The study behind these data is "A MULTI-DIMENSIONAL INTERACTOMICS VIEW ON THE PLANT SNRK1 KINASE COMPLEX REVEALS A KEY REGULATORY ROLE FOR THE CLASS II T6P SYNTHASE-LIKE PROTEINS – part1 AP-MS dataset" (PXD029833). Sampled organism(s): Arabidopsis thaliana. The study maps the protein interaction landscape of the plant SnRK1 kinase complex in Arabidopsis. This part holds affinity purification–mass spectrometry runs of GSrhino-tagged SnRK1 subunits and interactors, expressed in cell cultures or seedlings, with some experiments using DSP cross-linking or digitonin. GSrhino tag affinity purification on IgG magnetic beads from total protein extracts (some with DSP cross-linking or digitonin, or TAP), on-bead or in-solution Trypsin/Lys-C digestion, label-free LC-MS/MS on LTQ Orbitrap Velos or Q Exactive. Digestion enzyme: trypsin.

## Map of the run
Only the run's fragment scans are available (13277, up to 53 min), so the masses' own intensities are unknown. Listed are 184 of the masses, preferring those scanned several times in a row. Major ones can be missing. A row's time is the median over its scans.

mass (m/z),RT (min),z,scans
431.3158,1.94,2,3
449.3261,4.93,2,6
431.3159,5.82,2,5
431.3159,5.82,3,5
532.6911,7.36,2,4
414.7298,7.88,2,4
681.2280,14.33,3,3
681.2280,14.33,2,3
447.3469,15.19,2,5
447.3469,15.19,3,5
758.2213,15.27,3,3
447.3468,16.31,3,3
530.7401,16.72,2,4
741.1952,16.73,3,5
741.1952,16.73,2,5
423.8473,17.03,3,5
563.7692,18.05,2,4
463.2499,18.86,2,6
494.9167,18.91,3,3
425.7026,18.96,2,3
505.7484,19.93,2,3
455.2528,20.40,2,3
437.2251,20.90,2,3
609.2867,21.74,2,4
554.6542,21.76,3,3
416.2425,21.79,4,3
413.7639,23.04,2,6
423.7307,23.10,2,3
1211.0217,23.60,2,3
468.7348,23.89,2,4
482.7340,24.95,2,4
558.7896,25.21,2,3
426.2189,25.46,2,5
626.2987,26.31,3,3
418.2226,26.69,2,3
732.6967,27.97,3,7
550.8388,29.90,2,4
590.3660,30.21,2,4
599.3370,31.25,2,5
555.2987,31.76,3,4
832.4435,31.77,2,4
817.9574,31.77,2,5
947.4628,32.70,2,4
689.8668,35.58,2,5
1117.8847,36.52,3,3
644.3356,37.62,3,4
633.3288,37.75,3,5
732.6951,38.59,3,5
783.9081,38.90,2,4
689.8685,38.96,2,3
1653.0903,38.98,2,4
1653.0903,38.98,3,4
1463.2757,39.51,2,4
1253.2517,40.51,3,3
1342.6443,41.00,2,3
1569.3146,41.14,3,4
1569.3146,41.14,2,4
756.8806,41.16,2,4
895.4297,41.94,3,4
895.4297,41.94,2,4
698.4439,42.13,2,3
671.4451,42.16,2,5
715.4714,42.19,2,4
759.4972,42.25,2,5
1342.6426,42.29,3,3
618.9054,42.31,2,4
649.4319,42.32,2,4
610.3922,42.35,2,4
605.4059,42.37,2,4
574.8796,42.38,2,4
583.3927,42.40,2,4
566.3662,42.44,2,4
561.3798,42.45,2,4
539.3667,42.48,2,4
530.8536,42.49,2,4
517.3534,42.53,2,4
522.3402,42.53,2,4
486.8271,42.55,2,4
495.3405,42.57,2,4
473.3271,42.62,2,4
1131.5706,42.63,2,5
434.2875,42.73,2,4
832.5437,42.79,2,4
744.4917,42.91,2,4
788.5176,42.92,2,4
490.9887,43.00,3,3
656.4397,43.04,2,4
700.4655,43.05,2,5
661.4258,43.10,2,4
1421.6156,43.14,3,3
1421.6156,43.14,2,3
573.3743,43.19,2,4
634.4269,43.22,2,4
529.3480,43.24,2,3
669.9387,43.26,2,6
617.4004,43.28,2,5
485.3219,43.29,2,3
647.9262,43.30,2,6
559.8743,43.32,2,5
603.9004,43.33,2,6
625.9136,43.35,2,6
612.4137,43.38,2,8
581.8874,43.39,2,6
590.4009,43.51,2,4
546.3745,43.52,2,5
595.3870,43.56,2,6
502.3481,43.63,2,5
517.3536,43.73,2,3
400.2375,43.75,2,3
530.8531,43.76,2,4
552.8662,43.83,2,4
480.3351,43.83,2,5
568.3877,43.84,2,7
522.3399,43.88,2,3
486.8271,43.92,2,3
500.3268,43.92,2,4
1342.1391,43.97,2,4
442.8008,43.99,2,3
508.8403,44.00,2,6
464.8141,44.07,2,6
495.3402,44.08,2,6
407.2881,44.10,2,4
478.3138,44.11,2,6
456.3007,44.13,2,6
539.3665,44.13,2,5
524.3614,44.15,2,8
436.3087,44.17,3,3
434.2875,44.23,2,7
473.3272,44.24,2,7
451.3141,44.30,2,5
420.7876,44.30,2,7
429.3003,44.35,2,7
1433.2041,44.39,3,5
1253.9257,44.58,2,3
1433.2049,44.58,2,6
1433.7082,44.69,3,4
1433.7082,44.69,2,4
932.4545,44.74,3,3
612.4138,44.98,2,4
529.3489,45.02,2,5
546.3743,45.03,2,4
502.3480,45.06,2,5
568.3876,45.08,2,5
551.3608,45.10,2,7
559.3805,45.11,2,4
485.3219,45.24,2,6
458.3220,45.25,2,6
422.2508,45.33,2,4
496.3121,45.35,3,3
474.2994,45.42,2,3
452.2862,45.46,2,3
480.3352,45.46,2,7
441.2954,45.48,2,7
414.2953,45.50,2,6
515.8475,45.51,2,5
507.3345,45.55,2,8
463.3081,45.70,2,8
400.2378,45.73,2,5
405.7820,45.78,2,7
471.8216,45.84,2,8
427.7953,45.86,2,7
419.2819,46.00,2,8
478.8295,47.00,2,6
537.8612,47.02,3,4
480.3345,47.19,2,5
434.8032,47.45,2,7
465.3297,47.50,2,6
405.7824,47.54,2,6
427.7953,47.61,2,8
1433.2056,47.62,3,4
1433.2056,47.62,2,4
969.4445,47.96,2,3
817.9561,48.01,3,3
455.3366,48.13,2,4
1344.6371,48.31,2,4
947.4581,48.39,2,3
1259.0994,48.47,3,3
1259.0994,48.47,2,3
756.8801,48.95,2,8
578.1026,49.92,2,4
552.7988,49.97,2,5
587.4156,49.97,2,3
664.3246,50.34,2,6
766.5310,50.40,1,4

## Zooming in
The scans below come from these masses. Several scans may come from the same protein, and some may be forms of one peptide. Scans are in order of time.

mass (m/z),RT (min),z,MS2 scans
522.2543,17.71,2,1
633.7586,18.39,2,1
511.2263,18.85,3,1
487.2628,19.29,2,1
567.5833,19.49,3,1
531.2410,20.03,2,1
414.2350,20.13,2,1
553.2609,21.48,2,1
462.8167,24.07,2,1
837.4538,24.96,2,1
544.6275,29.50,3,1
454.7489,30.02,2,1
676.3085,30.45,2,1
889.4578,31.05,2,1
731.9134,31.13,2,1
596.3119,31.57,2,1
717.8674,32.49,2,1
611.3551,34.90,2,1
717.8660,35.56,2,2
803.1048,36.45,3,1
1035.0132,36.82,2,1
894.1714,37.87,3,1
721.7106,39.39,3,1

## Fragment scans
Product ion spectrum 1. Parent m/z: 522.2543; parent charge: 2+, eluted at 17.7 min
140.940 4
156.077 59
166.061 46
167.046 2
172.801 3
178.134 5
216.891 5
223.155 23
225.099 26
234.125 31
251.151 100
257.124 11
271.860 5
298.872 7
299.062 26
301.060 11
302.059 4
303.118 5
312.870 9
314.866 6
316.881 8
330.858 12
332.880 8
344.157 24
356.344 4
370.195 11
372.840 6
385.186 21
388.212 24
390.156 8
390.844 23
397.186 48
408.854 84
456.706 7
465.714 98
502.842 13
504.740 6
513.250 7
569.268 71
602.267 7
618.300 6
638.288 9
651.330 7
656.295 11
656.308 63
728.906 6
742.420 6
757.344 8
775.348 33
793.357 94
Annotation:
- y1, 156.077
- a2, 223.155
- int HS, 225.099
- b2, 251.151
- y2, 257.124
- y3, 344.157
- b3-H2O, 370.195
- b7-H2O^2+, 385.186
- b3, 388.212
- y7^2+, 397.186
- y8-H2O^2+, 456.706
- y8^2+, 465.714
- precursor-H2O^2+, 513.250
- y5, 569.268
- y6-H2O, 638.288
- y6, 656.295
- y7-H2O, 775.348
- y7, 793.357
Top hit: IHHSPQSTH [firm, 99%]
From: LOW protein: zinc finger CCCH domain protein (AXX17_At5g52390, A0A178UDP8)

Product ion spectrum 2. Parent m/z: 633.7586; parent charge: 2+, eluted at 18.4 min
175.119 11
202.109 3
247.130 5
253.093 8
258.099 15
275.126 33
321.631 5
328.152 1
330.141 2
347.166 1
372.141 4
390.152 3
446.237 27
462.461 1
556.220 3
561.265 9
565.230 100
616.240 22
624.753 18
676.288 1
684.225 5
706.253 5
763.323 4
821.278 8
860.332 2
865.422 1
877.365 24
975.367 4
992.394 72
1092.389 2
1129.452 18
Annotation:
- y1, 175.119
- a2, 247.130
- int HD, 253.093
- b2, 275.126
- y3-NH3, 330.141
- y3, 347.166
- b3-H2O, 372.141
- b3, 390.152
- y4, 446.237
- y10-H2O^2+, 556.220
- y5, 561.265
- y10^2+, 565.230
- precursor-H2O^2+, 624.753
- y6, 676.288
- b6, 706.253
- y7, 763.323
- b7, 821.278
- y8-NH3, 860.332
- y8, 877.365
- y9-NH3, 975.367
- y9, 992.394
- b10, 1092.389
- y10, 1129.452
Top hit: HHDNSDDVGDR [firm, 99%]
From: LOW protein: zinc finger CCCH domain protein (AXX17_At5g52390, A0A178UDP8)

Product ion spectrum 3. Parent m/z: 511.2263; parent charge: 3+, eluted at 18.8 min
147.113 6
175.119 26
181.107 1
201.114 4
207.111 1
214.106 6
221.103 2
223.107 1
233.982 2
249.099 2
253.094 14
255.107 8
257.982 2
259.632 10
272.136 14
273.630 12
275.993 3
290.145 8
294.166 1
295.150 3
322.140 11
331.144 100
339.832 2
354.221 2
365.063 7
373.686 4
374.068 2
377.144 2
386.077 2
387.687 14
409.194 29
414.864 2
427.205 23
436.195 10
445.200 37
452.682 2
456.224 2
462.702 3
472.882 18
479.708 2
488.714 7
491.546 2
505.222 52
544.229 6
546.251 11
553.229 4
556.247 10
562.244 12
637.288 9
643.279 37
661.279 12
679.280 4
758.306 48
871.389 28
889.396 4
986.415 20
Annotation:
- y1, 175.119
- y3^2+, 214.106
- int HD, 253.094
- b2-NH3, 255.107
- b2, 272.136
- b4^2+, 273.630
- y2, 290.145
- int RH, 294.166
- y5^2+, 322.140
- b5^2+, 331.144
- b6^2+, 387.687
- b3, 409.194
- y3, 427.205
- y7^2+, 436.195
- b7^2+, 445.200
- y11^3+, 472.882
- b8-H2O^2+, 479.708
- b8^2+, 488.714
- precursor-H2O^3+, 505.222
- b9-H2O^2+, 544.229
- b4, 546.251
- b9^2+, 553.229
- y4, 556.247
- y9^2+, 562.244
- y5, 643.279
- b5, 661.279
- b11^2+, 679.280
- y6, 758.306
- y7, 871.389
- b7, 889.396
- y8, 986.415
Top hit: DRHHDLDSEHDR [firm, 99%]
From: E3 ubiquitin ligase PARAQUAT TOLERANCE 3 (PQT3, F4JP52)

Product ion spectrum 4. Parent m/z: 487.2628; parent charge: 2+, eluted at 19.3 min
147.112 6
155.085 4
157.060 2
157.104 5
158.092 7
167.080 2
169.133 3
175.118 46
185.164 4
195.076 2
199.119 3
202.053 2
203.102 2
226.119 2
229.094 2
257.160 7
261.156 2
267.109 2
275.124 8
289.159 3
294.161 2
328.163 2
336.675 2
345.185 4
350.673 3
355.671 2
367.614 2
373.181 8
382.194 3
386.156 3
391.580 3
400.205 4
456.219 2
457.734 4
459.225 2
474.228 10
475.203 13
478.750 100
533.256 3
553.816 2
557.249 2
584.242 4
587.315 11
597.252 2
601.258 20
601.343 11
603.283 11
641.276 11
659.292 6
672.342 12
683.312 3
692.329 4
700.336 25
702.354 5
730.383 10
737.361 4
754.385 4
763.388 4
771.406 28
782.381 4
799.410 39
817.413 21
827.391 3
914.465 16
Annotation:
- y1-NH3, 158.092
- y1, 175.118
- int GGN, 229.094
- y2-NH3, 257.160
- int GGNV, 328.163
- a3, 345.185
- b7^2+, 350.673
- b3, 373.181
- b8^2+, 400.205
- precursor-NH3^2+, 478.750
- b6-NH3, 584.242
- b6, 601.258
- y6, 601.343
- a7, 672.342
- b7-NH3, 683.312
- b7, 700.336
- y7, 730.383
- a8, 771.406
- b8-NH3, 782.381
- b8, 799.410
- y8, 817.413
Top hit: RSEGGNVVR [firm, 99%]
From: E3 ubiquitin ligase PARAQUAT TOLERANCE 3 (PQT3, F4JP52)

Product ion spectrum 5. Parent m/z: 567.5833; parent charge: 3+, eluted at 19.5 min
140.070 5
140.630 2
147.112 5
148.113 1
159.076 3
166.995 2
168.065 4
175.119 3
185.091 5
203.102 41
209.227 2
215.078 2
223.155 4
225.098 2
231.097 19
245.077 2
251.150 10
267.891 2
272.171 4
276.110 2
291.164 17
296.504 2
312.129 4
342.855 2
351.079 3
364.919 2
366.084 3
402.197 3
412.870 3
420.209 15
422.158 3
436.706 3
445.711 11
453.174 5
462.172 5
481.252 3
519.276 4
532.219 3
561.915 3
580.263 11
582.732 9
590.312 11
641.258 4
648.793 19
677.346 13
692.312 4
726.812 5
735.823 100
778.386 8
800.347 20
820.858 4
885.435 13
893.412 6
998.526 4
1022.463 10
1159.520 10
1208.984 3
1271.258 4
Annotation:
- y1, 147.112
- int SA, 159.076
- a2, 203.102
- int SH, 225.098
- b2, 231.097
- int ED, 245.077
- y3, 291.164
- int SSH, 312.129
- y4-H2O, 402.197
- y4, 420.209
- b8-H2O^2+, 453.174
- b8^2+, 462.172
- y5, 519.276
- y11^2+, 580.263
- b11-H2O^2+, 582.732
- y6, 590.312
- y12^2+, 648.793
- y7, 677.346
- y13^2+, 692.312
- y14-H2O^2+, 726.812
- y14^2+, 735.823
- y8, 778.386
- y15^2+, 800.347
- y9, 893.412
- y10, 1022.463
- y11, 1159.520
Top hit: TESSHHEDTSAVESGK [firm, 99%]
From: Kinesin-like protein KIN-5D (KIN5D, Q9LZU5)

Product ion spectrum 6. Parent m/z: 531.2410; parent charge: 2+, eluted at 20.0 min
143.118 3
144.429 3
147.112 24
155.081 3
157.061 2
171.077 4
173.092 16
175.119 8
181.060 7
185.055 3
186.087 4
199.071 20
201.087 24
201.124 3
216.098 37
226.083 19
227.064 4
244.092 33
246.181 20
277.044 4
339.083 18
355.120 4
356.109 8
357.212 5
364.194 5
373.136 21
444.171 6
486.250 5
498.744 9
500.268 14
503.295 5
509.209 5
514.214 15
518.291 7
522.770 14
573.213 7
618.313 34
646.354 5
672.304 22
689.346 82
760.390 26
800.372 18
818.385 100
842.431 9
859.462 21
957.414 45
Annotation:
- y1, 147.112
- int EA-CO, 173.092
- int AN, 186.087
- int EA, 201.087
- a2, 216.098
- b2-H2O, 226.083
- b2-NH3, 227.064
- b2, 244.092
- y2, 246.181
- b3-H2O, 355.120
- b3-NH3, 356.109
- y3-H2O, 357.212
- b3, 373.136
- b4, 444.171
- y4-H2O, 486.250
- y5, 618.313
- y6, 689.346
- y7-H2O, 800.372
- y7, 818.385
Top hit: NEEANEEVK [firm, 98%]
From: Uncharacterized protein (AXX17_At4g03010, A0A178V0R0)

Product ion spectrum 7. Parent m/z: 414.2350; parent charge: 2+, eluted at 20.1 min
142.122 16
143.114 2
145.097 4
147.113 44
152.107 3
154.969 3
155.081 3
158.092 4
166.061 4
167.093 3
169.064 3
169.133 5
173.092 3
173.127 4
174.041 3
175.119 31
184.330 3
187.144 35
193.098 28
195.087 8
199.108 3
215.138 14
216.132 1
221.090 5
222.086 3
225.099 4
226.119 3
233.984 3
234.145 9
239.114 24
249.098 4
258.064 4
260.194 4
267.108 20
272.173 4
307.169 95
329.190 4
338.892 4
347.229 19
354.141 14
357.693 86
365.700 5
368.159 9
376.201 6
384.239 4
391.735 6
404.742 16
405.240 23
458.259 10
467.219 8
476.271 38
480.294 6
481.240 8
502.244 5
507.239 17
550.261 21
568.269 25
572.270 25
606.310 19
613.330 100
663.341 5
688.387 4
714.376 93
Annotation:
- y1, 147.113
- a2, 187.144
- b2, 215.138
- int TH, 239.114
- int HE-H2O, 249.098
- y2, 260.194
- int HE, 267.108
- y5^2+, 307.169
- y3, 347.229
- int HES, 354.141
- y6^2+, 357.693
- int THE, 368.159
- y4-H2O, 458.259
- y4, 476.271
- b4, 481.240
- b5-H2O, 550.261
- b5, 568.269
- y5, 613.330
- b6-H2O, 663.341
- y6, 714.376
Top hit: ITHESLK [firm, 99%]
From: Kinesin-like protein KIN-5C (KIN5C, P82266)

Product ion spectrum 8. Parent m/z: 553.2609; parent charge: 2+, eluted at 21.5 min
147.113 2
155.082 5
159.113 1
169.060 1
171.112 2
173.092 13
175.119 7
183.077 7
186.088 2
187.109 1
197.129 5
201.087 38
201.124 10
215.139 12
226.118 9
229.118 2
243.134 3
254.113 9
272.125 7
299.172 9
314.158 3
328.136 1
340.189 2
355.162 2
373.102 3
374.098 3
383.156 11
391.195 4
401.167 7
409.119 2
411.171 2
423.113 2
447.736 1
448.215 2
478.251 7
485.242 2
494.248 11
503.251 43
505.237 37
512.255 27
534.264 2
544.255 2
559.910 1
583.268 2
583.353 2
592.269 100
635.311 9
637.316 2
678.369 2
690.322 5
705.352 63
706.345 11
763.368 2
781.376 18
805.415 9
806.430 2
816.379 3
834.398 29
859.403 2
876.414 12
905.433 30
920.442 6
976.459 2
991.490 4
Annotation:
- a2, 173.092
- y1, 175.119
- b2-H2O, 183.077
- b2, 201.087
- int LS, 201.124
- int EL-CO, 215.139
- int EL, 243.134
- b3-H2O, 254.113
- b3, 272.125
- b4-H2O, 383.156
- y3, 391.195
- b4, 401.167
- y4, 448.215
- y5, 505.237
- precursor-H2O^2+, 544.255
- b6-H2O, 583.268
- y6, 592.269
- y7, 705.352
- y8-H2O, 816.379
- y8, 834.398
- y9, 905.433
Top hit: EAAELSGGSER [firm, 99%]
From: LOW protein: zinc finger CCCH domain protein (AXX17_At5g52390, A0A178UDP8)

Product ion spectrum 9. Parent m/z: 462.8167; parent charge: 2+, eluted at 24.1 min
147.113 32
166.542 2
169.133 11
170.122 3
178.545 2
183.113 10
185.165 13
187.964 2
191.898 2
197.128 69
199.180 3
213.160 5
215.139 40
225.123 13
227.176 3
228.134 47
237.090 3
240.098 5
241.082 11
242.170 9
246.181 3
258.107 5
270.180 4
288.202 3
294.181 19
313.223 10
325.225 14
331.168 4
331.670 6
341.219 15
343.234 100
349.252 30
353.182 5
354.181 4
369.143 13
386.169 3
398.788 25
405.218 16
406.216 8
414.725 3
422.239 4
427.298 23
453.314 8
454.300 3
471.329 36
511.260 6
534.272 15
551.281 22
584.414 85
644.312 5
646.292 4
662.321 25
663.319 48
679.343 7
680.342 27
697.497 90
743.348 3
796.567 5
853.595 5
Annotation:
- y1, 147.113
- int PV-CO, 169.133
- int VI-CO, 185.165
- int PV, 197.128
- int II-CO, 199.180
- int VI, 213.160
- int II, 227.176
- b3, 228.134
- y2, 246.181
- int GVI, 270.180
- a4, 313.223
- y3-H2O, 325.225
- b4, 341.219
- y3, 343.234
- y6^2+, 349.252
- y7^2+, 398.788
- y8^2+, 427.298
- b5, 454.300
- y4, 471.329
- y5, 584.414
- y6, 697.497
- y7, 796.567
- y8, 853.595
Top hit: AGVIIKPVK [firm, 99%]
From: Uncharacterized protein (AXX17_At4g03010, A0A178V0R0)

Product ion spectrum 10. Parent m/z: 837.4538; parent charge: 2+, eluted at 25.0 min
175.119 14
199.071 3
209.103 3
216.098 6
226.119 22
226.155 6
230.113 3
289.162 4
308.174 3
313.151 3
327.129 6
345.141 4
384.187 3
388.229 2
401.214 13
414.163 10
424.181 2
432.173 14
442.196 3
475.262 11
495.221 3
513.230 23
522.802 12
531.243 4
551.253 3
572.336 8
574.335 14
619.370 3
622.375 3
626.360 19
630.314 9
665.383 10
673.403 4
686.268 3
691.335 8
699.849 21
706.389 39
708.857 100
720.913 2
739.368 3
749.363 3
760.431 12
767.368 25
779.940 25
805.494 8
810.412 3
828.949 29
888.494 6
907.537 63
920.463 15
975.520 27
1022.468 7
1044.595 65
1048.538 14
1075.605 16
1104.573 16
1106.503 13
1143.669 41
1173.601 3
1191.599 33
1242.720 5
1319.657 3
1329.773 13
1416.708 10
Annotation:
- y1, 175.119
- b2-H2O, 199.071
- int HA, 209.103
- int QS, 216.098
- int PK, 226.155
- int TQ, 230.113
- int VHA, 308.174
- b3-H2O, 327.129
- b3, 345.141
- b7^2+, 384.187
- y3, 401.214
- b4-H2O, 414.163
- b4, 432.173
- b5-H2O, 513.230
- y9^2+, 522.802
- b5, 531.243
- y10^2+, 572.336
- y5, 626.360
- b6, 630.314
- y12^2+, 665.383
- a7, 739.368
- b7-H2O, 749.363
- b7, 767.368
- y14^2+, 779.940
- y8, 907.537
- y9, 1044.595
- b10, 1048.538
- y10, 1143.669
- y11, 1242.720
- y12, 1329.773
Top hit: DTQSVVHAPLPKPER [firm, 98%]
From: Uncharacterized protein (AXX17_At4g03010, A0A178V0R0)

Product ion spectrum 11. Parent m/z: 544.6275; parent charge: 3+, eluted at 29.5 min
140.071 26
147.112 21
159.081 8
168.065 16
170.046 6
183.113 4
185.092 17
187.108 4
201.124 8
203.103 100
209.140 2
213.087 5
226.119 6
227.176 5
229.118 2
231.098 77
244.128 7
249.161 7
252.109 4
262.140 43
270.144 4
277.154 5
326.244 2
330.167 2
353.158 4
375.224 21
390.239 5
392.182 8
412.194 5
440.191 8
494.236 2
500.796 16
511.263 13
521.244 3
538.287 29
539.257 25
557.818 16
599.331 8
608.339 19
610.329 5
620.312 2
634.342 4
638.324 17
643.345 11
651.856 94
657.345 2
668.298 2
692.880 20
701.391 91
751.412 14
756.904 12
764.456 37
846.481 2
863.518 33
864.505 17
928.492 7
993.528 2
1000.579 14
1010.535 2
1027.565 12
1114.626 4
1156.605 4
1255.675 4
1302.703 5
Annotation: nothing assigned
Top hit: none found

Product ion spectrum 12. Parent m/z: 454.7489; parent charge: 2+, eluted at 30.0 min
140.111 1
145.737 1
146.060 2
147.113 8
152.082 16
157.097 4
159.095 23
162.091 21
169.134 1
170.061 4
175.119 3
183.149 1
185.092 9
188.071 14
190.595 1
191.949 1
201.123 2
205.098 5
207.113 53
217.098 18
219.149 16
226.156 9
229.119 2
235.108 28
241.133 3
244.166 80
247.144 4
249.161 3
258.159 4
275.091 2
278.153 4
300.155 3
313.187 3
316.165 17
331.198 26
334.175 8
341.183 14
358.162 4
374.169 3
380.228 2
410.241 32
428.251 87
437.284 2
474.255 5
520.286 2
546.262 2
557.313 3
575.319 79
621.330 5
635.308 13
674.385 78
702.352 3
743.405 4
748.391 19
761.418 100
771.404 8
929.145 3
Annotation:
- y1, 147.113
- int PS-CO, 157.097
- int PS, 185.092
- a2, 207.113
- b2-H2O, 217.098
- int VF-CO, 219.149
- y2-H2O, 226.156
- b2, 235.108
- y2, 244.166
- int VF, 247.144
- y3-H2O, 313.187
- b3-H2O, 316.165
- y3, 331.198
- b3, 334.175
- y4-H2O, 410.241
- y4, 428.251
- y5-H2O, 557.313
- y5, 575.319
- y6, 674.385
- y7-H2O, 743.405
- y7, 761.418
Top hit: FSVFPSPK [firm, 99%]
From: Tubulin beta-4 chain (TUBB4, P24636) (or a close relative)

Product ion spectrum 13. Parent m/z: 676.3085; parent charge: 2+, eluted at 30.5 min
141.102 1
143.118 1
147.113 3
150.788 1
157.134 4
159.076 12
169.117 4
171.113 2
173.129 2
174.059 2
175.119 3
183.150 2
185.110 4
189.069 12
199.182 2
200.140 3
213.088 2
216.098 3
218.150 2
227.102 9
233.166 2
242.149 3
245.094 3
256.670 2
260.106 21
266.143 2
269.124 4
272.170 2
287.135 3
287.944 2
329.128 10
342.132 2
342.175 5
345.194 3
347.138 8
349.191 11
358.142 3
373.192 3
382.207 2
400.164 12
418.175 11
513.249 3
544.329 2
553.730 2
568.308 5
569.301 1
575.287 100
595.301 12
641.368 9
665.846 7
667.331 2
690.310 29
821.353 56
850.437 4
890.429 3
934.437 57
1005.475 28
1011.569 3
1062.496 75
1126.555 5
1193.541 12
Annotation:
- y1, 147.113
- b2, 159.076
- int MG, 189.069
- y2-H2O, 200.140
- int DP, 213.088
- y2, 218.150
- int PE, 227.102
- int GAL, 242.149
- int AMG, 260.106
- b4-H2O, 329.128
- int DPE, 342.132
- b4, 347.138
- y3, 349.191
- int PEM, 358.142
- int MGAL, 373.192
- b5-H2O, 400.164
- b5, 418.175
- b6-H2O, 513.249
- y5, 575.287
- y6, 690.310
- y7, 821.353
- y8, 934.437
- y9, 1005.475
- y10, 1062.496
- y11, 1193.541
Top hit: SAMGALMDPEMAK [firm, 99%]
From: Uncharacterized protein (AXX17_At4g03010, A0A178V0R0)

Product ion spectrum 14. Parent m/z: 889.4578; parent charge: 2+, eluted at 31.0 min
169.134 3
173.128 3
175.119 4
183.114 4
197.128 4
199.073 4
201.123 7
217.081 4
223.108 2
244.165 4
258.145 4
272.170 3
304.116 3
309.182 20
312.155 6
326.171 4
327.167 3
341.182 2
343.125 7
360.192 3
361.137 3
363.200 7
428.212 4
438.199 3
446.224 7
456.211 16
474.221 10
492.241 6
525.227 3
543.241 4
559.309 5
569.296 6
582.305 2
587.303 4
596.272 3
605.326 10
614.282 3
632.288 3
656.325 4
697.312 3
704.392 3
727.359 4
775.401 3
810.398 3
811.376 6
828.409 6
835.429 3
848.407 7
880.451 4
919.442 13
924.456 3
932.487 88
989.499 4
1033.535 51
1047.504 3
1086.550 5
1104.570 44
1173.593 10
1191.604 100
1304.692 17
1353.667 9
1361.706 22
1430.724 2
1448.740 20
Annotation:
- a2, 173.128
- y1, 175.119
- b2-H2O, 183.114
- int SE-H2O, 199.073
- b2, 201.123
- int SE, 217.081
- int SGL, 258.145
- int SES, 304.116
- b3-H2O, 312.155
- int SESG, 361.137
- y3, 363.200
- a5, 446.224
- b5-H2O, 456.211
- b5, 474.221
- y4, 492.241
- a6, 559.309
- b6-H2O, 569.296
- b6, 587.303
- y5, 605.326
- b7-H2O, 656.325
- y6, 704.392
- b8-H2O, 727.359
- b9-H2O, 828.409
- y7, 835.429
- precursor-H2O^2+, 880.451
- y8, 932.487
- y9, 1033.535
- y10-H2O, 1086.550
- y10, 1104.570
- b12, 1173.593
- y11, 1191.604
- y12, 1304.692
- y13, 1361.706
- y14-H2O, 1430.724
- y14, 1448.740
Top hit: ISESGLSATPMVLESTR [firm, 99%]
From: Protein disulfide isomerase pTAC5, chloroplastic (PTAC5, A1A6M1)

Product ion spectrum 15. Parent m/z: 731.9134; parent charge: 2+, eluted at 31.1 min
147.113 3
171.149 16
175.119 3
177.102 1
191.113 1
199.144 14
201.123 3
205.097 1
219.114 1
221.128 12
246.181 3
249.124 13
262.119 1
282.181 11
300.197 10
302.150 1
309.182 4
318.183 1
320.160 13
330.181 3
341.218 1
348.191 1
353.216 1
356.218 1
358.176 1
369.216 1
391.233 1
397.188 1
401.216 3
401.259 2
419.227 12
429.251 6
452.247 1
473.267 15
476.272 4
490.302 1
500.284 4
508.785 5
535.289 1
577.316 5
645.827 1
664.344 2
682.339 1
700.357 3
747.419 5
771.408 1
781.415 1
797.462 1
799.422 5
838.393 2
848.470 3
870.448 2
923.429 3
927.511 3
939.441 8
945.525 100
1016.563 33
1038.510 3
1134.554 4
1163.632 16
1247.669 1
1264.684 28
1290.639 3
Annotation:
- y1, 147.113
- a2, 171.149
- b2, 199.144
- int VT, 201.123
- int FA, 219.114
- int TF-CO, 221.128
- y2, 246.181
- int TF, 249.124
- b3-H2O, 282.181
- int TFA-H2O, 302.150
- int TFA, 320.160
- int VTF-H2O, 330.181
- int VTF, 348.191
- int PTGL, 369.216
- int VTFA, 419.227
- b4-H2O, 429.251
- y9^2+, 473.267
- y4, 476.272
- b5-H2O, 500.284
- y10^2+, 508.785
- y5, 577.316
- y7, 747.419
- y8, 848.470
- y9-H2O, 927.511
- y9, 945.525
- y10, 1016.563
- y11, 1163.632
- y12, 1264.684
Top hit: VVTFAPTGLTTEVK [firm, 99%]
From: Elongation factor 1-alpha 1 (A1, P0DH99)

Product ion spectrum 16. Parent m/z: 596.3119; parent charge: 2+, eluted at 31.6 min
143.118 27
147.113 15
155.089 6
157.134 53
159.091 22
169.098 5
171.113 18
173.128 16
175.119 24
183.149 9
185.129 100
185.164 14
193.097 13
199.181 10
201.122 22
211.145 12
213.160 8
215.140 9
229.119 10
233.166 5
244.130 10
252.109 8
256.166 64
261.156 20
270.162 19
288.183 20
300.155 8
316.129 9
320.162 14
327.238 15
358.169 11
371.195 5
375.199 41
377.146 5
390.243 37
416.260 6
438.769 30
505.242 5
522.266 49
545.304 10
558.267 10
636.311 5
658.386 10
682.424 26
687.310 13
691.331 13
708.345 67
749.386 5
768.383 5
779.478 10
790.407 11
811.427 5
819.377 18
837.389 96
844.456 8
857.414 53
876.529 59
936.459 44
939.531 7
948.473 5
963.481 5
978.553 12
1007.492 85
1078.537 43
Annotation:
- int AV-CO, 143.118
- y1, 147.113
- a2, 157.134
- immonium W, 159.091
- int AV, 171.113
- b2, 185.129
- int VE-CO, 201.122
- int VE, 229.119
- y2-NH3, 244.130
- b3, 256.166
- y2, 261.156
- int AVE, 300.155
- int EW, 316.129
- y3-NH3, 358.169
- int AAVE, 371.195
- y3, 375.199
- y4-NH3, 505.242
- y4, 522.266
- y5, 708.345
- y6-H2O, 819.377
- y6, 837.389
- y7, 936.459
- y8, 1007.492
- y9, 1078.537
Top hit: LAAVEWFNNK [firm, 99%]
From: Transcription initiation factor TFIID subunit 15 (TAF15, Q9AST1)

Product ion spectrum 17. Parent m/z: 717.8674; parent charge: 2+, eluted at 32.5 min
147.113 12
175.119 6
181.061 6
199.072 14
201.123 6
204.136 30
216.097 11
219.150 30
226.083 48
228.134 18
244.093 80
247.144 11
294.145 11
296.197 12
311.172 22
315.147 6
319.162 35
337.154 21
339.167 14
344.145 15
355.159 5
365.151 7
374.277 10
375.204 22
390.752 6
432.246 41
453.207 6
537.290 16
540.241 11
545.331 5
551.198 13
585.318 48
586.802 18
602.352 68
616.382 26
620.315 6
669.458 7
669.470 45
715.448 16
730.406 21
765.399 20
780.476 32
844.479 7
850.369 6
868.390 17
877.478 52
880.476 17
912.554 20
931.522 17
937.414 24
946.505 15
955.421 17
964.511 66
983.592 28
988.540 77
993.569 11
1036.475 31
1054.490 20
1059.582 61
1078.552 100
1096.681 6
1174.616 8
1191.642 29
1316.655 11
Annotation:
- y1, 147.113
- y2, 204.136
- a2, 216.097
- b2-H2O, 226.083
- int NI, 228.134
- b2, 244.093
- y3, 319.162
- b3-H2O, 339.167
- y4, 432.246
- b4-H2O, 453.207
- b5-H2O, 540.241
- y5, 545.331
- y6, 602.352
- y7, 730.406
- y8, 877.478
- y9-H2O, 946.505
- y9, 964.511
- y10, 1078.552
- y11-NH3, 1174.616
- y11, 1191.642
Top hit: ENINSFQGLLDGK [firm, 99%]
From: ATP synthase subunit beta-1, mitochondrial (At5g08670, P83483) (or a close relative)

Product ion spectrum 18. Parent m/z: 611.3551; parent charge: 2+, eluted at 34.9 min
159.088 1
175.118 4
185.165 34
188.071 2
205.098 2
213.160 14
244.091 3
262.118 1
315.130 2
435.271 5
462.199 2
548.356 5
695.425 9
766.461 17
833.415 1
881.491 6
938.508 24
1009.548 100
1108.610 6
Annotation:
- y1, 175.118
- a2, 185.165
- b2, 213.160
- int AGD, 244.091
- int AGDA, 315.130
- y3, 435.271
- y4, 548.356
- y5, 695.425
- y6, 766.461
- y7, 881.491
- y8, 938.508
- y9, 1009.548
- y10, 1108.610
Top hit: LVAGDAFIFLR [firm, 99%]
From: Auxin response factor 1 (ARF1, Q8L7G0) (or a close relative)

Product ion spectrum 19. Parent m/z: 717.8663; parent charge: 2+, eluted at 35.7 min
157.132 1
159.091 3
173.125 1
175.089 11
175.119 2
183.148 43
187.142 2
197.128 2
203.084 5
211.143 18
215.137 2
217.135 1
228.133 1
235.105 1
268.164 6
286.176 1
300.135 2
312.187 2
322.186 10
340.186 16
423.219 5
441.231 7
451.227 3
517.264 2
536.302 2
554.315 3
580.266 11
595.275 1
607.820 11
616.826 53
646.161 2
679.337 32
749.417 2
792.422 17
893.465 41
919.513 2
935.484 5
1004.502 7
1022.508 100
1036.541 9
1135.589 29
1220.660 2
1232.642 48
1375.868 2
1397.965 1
Annotation:
- a2, 175.089
- y1, 175.119
- int PI-CO, 183.148
- int TL-CO, 187.142
- int TL-H2O, 197.128
- b2, 203.084
- int PI, 211.143
- int TL, 215.137
- b3, 300.135
- y2, 322.186
- int PIE, 340.186
- int PIET, 441.231
- y3, 451.227
- int PIETL, 554.315
- y4, 580.266
- y10-H2O^2+, 607.820
- y10^2+, 616.826
- y5, 679.337
- y6, 792.422
- y7, 893.465
- y8-H2O, 1004.502
- y8, 1022.508
- y9, 1135.589
- y10, 1232.642
Top hit: AMPIETLVEEFR [firm, 99%]
From: Kinesin-like protein KIN-5C (KIN5C, P82266)

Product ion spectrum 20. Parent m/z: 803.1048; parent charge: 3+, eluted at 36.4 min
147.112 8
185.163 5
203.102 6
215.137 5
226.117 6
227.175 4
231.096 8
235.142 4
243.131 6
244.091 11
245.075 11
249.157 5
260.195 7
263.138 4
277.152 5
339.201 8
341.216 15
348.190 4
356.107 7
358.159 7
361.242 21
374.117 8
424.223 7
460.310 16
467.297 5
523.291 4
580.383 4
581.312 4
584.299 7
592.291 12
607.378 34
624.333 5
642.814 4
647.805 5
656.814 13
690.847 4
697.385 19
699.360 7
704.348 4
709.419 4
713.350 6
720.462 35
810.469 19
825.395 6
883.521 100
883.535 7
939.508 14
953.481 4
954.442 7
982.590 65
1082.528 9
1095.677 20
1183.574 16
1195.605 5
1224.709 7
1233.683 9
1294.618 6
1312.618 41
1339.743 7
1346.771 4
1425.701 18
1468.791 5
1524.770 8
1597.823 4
Annotation:
- y1, 147.112
- a2, 203.102
- int TL, 215.137
- int PQ, 226.117
- int LL, 227.175
- b2, 231.096
- int VY-CO, 235.142
- int LE, 243.131
- int ED, 245.075
- int YL-CO, 249.157
- y2, 260.195
- int VY, 263.138
- int YL, 277.152
- int PQL, 339.201
- int FVT, 348.190
- int EED-H2O, 356.107
- int DEL, 358.159
- y3, 361.242
- int EED, 374.117
- int YLF, 424.223
- y4, 460.310
- int KPQL, 467.297
- int VYLF, 523.291
- b5, 584.299
- b10^2+, 592.291
- y5, 607.378
- b11-H2O^2+, 647.805
- b11^2+, 656.814
- b6, 697.385
- b12-H2O^2+, 704.348
- b12^2+, 713.350
- y6, 720.462
- b7, 810.469
- y7, 883.521
- b8, 939.508
- y8, 982.590
- y9, 1095.677
- b10, 1183.574
- y10, 1224.709
- b11-H2O, 1294.618
- b11, 1312.618
- y11, 1339.743
- b12, 1425.701
- y12, 1468.791
- b13, 1524.770
- y13, 1597.823
Top hit: TEKPQLLEEDELVYLFVTLK [firm, 99%]
From: Ribosomal protein L1p/L10e family (T20N10_10, Q9LXT5)

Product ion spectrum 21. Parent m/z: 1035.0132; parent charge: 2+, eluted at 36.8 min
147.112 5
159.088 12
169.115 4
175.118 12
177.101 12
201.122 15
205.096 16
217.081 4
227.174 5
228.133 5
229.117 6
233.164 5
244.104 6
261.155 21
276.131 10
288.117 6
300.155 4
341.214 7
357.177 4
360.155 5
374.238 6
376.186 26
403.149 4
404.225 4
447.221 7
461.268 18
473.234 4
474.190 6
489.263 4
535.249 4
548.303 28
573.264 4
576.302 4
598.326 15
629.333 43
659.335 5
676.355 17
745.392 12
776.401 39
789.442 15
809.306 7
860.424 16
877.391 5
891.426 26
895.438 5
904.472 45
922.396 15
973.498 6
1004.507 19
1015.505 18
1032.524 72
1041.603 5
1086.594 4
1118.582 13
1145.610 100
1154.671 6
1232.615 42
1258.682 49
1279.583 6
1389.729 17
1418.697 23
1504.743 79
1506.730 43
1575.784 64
Annotation:
- y1, 147.112
- a2, 177.101
- int SL, 201.122
- b2, 205.096
- int SE, 217.081
- int LL, 227.174
- int LN, 228.133
- int DL, 229.117
- y2, 261.155
- b3, 276.131
- int ASE, 288.117
- int LQD, 357.177
- int DML, 360.155
- y3, 374.238
- y4, 461.268
- b5-H2O, 474.190
- y5, 548.303
- y6-NH3, 659.335
- y6, 676.355
- y7, 789.442
- b8, 809.306
- y8, 904.472
- b9, 922.396
- y9-NH3, 1015.505
- y9, 1032.524
- y10, 1145.610
- y11, 1258.682
- y12, 1389.729
- y13, 1504.743
- y14, 1575.784
Top hit: GFASEADMLLQDLQSSLNK with an M+2 precursor [firm, 99%]
From: Kinesin-like protein KIN-5D (KIN5D, Q9LZU5)

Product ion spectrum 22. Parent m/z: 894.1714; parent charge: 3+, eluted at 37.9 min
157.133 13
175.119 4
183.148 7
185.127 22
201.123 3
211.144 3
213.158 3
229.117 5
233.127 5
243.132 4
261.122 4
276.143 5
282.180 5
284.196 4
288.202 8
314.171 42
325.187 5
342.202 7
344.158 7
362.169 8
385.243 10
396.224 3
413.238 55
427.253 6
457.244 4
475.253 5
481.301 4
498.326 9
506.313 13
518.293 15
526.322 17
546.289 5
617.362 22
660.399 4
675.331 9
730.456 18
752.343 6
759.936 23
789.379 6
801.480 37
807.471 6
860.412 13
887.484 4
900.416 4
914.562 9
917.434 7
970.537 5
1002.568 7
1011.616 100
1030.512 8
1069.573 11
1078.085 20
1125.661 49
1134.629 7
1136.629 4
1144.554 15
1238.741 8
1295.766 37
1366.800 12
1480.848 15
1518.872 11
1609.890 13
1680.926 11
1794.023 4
Annotation:
- a2, 157.133
- y1, 175.119
- int IP-CO, 183.148
- b2, 185.127
- int VT, 201.123
- int IP, 211.144
- int VI, 213.158
- int EV, 229.117
- int PY-CO, 233.127
- int LE, 243.132
- int PY, 261.122
- int PIA, 282.180
- int AIV, 284.196
- y2, 288.202
- b3, 314.171
- int LNP, 325.187
- int LEV, 342.202
- int PYT-H2O, 344.158
- int PYT, 362.169
- a4, 385.243
- int NPIA, 396.224
- b4, 413.238
- int IPYT, 475.253
- a5, 498.326
- y9^2+, 506.313
- y4, 518.293
- b5, 526.322
- int PYTLA, 546.289
- y5, 617.362
- int PYTLAE, 675.331
- y7, 801.480
- b8, 887.484
- y8, 914.562
- y9, 1011.616
- y20-NH3^2+, 1069.573
- y20^2+, 1078.085
- y10, 1125.661
- y21^2+, 1134.629
- y11, 1238.741
- y12, 1295.766
- y13, 1366.800
- y14, 1480.848
- y15, 1609.890
- y16, 1680.926
- y17, 1794.023
Top hit: ALEVIPYTLAENAGLNPIAIVTELR [firm, 99%]
From: T-complex protein 1 subunit delta (CCT4, Q9LV21)

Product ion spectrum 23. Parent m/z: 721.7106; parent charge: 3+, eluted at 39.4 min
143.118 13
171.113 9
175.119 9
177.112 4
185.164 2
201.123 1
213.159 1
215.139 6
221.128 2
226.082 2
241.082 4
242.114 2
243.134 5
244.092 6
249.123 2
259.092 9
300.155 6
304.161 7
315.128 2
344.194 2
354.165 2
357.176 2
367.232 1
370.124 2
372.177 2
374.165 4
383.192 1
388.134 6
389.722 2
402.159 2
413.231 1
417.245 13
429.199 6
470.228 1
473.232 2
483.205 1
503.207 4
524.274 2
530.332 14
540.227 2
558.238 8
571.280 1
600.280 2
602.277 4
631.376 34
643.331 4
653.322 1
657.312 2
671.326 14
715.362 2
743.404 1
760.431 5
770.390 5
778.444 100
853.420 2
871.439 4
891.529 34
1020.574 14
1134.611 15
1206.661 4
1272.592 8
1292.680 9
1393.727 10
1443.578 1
Annotation:
- a2, 143.118
- b2, 171.113
- y1, 175.119
- int IV-CO, 185.164
- int VT, 201.123
- int IV, 213.159
- int TL, 215.139
- int FT-CO, 221.128
- int NE-H2O, 226.082
- int EE-H2O, 241.082
- int LE, 243.134
- int NE, 244.092
- int FT, 249.123
- int EE, 259.092
- b3, 300.155
- y2, 304.161
- int ANE, 315.128
- int LEE-H2O, 354.165
- int NEI, 357.176
- int EEE-H2O, 370.124
- int LEE, 372.177
- int TSAN, 374.165
- int EEE, 388.134
- y6^2+, 389.722
- int SANE, 402.159
- y3, 417.245
- b4, 429.199
- y4, 530.332
- b5-H2O, 540.227
- b5, 558.238
- y5, 631.376
- a6, 643.331
- b6, 671.326
- y6-H2O, 760.431
- b7, 770.390
- y6, 778.444
- b8, 871.439
- y7, 891.529
- y8, 1020.574
- y9, 1134.611
- b12, 1272.592
- y11, 1292.680
- y12, 1393.727
Top hit: GLEEEIVTSANEIFTLLER [firm, 99%]
From: Kinesin-like protein KIN-5C (KIN5C, P82266)

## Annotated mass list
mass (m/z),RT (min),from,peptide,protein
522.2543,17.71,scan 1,IHHSPQSTH,LOW protein: zinc finger CCCH domain protein (A0A178UDP8)
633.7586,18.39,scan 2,HHDNSDDVGDR,LOW protein: zinc finger CCCH domain protein (A0A178UDP8)
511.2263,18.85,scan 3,DRHHDLDSEHDR,PQT3
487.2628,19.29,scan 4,RSEGGNVVR,PQT3
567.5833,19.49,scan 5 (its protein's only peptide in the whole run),TESSHHEDTSAVESGK,KIN5D (rests on one peptide)
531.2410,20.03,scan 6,NEEANEEVK,Uncharacterized protein (A0A178V0R0)
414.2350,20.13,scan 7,ITHESLK,KIN5C
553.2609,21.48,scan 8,EAAELSGGSER,LOW protein: zinc finger CCCH domain protein (A0A178UDP8)
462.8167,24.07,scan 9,AGVIIKPVK,Uncharacterized protein (A0A178V0R0)
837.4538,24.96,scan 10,DTQSVVHAPLPKPER,Uncharacterized protein (A0A178V0R0)
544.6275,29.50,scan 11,no label,-
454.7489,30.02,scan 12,FSVFPSPK,TUBB4 (or a close relative)
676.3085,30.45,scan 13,SAMGALMDPEMAK,Uncharacterized protein (A0A178V0R0)
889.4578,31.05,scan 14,ISESGLSATPMVLESTR,PTAC5
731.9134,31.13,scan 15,VVTFAPTGLTTEVK,A1
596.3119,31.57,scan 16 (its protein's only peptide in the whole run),LAAVEWFNNK,TAF15 (rests on one peptide)
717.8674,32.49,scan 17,ENINSFQGLLDGK,At5g08670 (or a close relative)
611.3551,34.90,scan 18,LVAGDAFIFLR,ARF1 (or a close relative)
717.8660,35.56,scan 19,AMPIETLVEEFR,KIN5C
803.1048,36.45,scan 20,TEKPQLLEEDELVYLFVTLK,Ribosomal protein L1p/L10e family (Q9LXT5)
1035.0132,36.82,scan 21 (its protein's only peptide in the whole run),GFASEADMLLQDLQSSLNK with an M+2 precursor,KIN5D (rests on one peptide)
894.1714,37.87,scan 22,ALEVIPYTLAENAGLNPIAIVTELR,CCT4
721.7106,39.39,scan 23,GLEEEIVTSANEIFTLLER,KIN5C

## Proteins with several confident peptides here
- Scans 1, 2 and 8: 3 peptides of LOW protein: zinc finger CCCH domain protein (AXX17_At5g52390, A0A178UDP8). These scans cover residues 208-218, 481-491 and 1160-1168 of its 1168 residues.
- Scans 3 and 4: 2 peptides of E3 ubiquitin ligase PARAQUAT TOLERANCE 3 (PQT3, F4JP52). These scans cover residues 610-618 and 685-696 of its 826 residues.
- Scans 5 and 21: 2 peptides of Kinesin-like protein KIN-5D (KIN5D, Q9LZU5). These scans cover residues 672-690 and 829-844 of its 1058 residues.
- Scans 6, 9, 10 and 13: 4 peptides of Uncharacterized protein (AXX17_At4g03010, A0A178V0R0). These scans cover residues 192-206, 342-354, 479-487 and 803-811 of its 855 residues.
- Scans 7, 19 and 23: 3 peptides of Kinesin-like protein KIN-5C (KIN5C, P82266). These scans cover residues 198-216, 836-842 and 971-982 of its 1009 residues.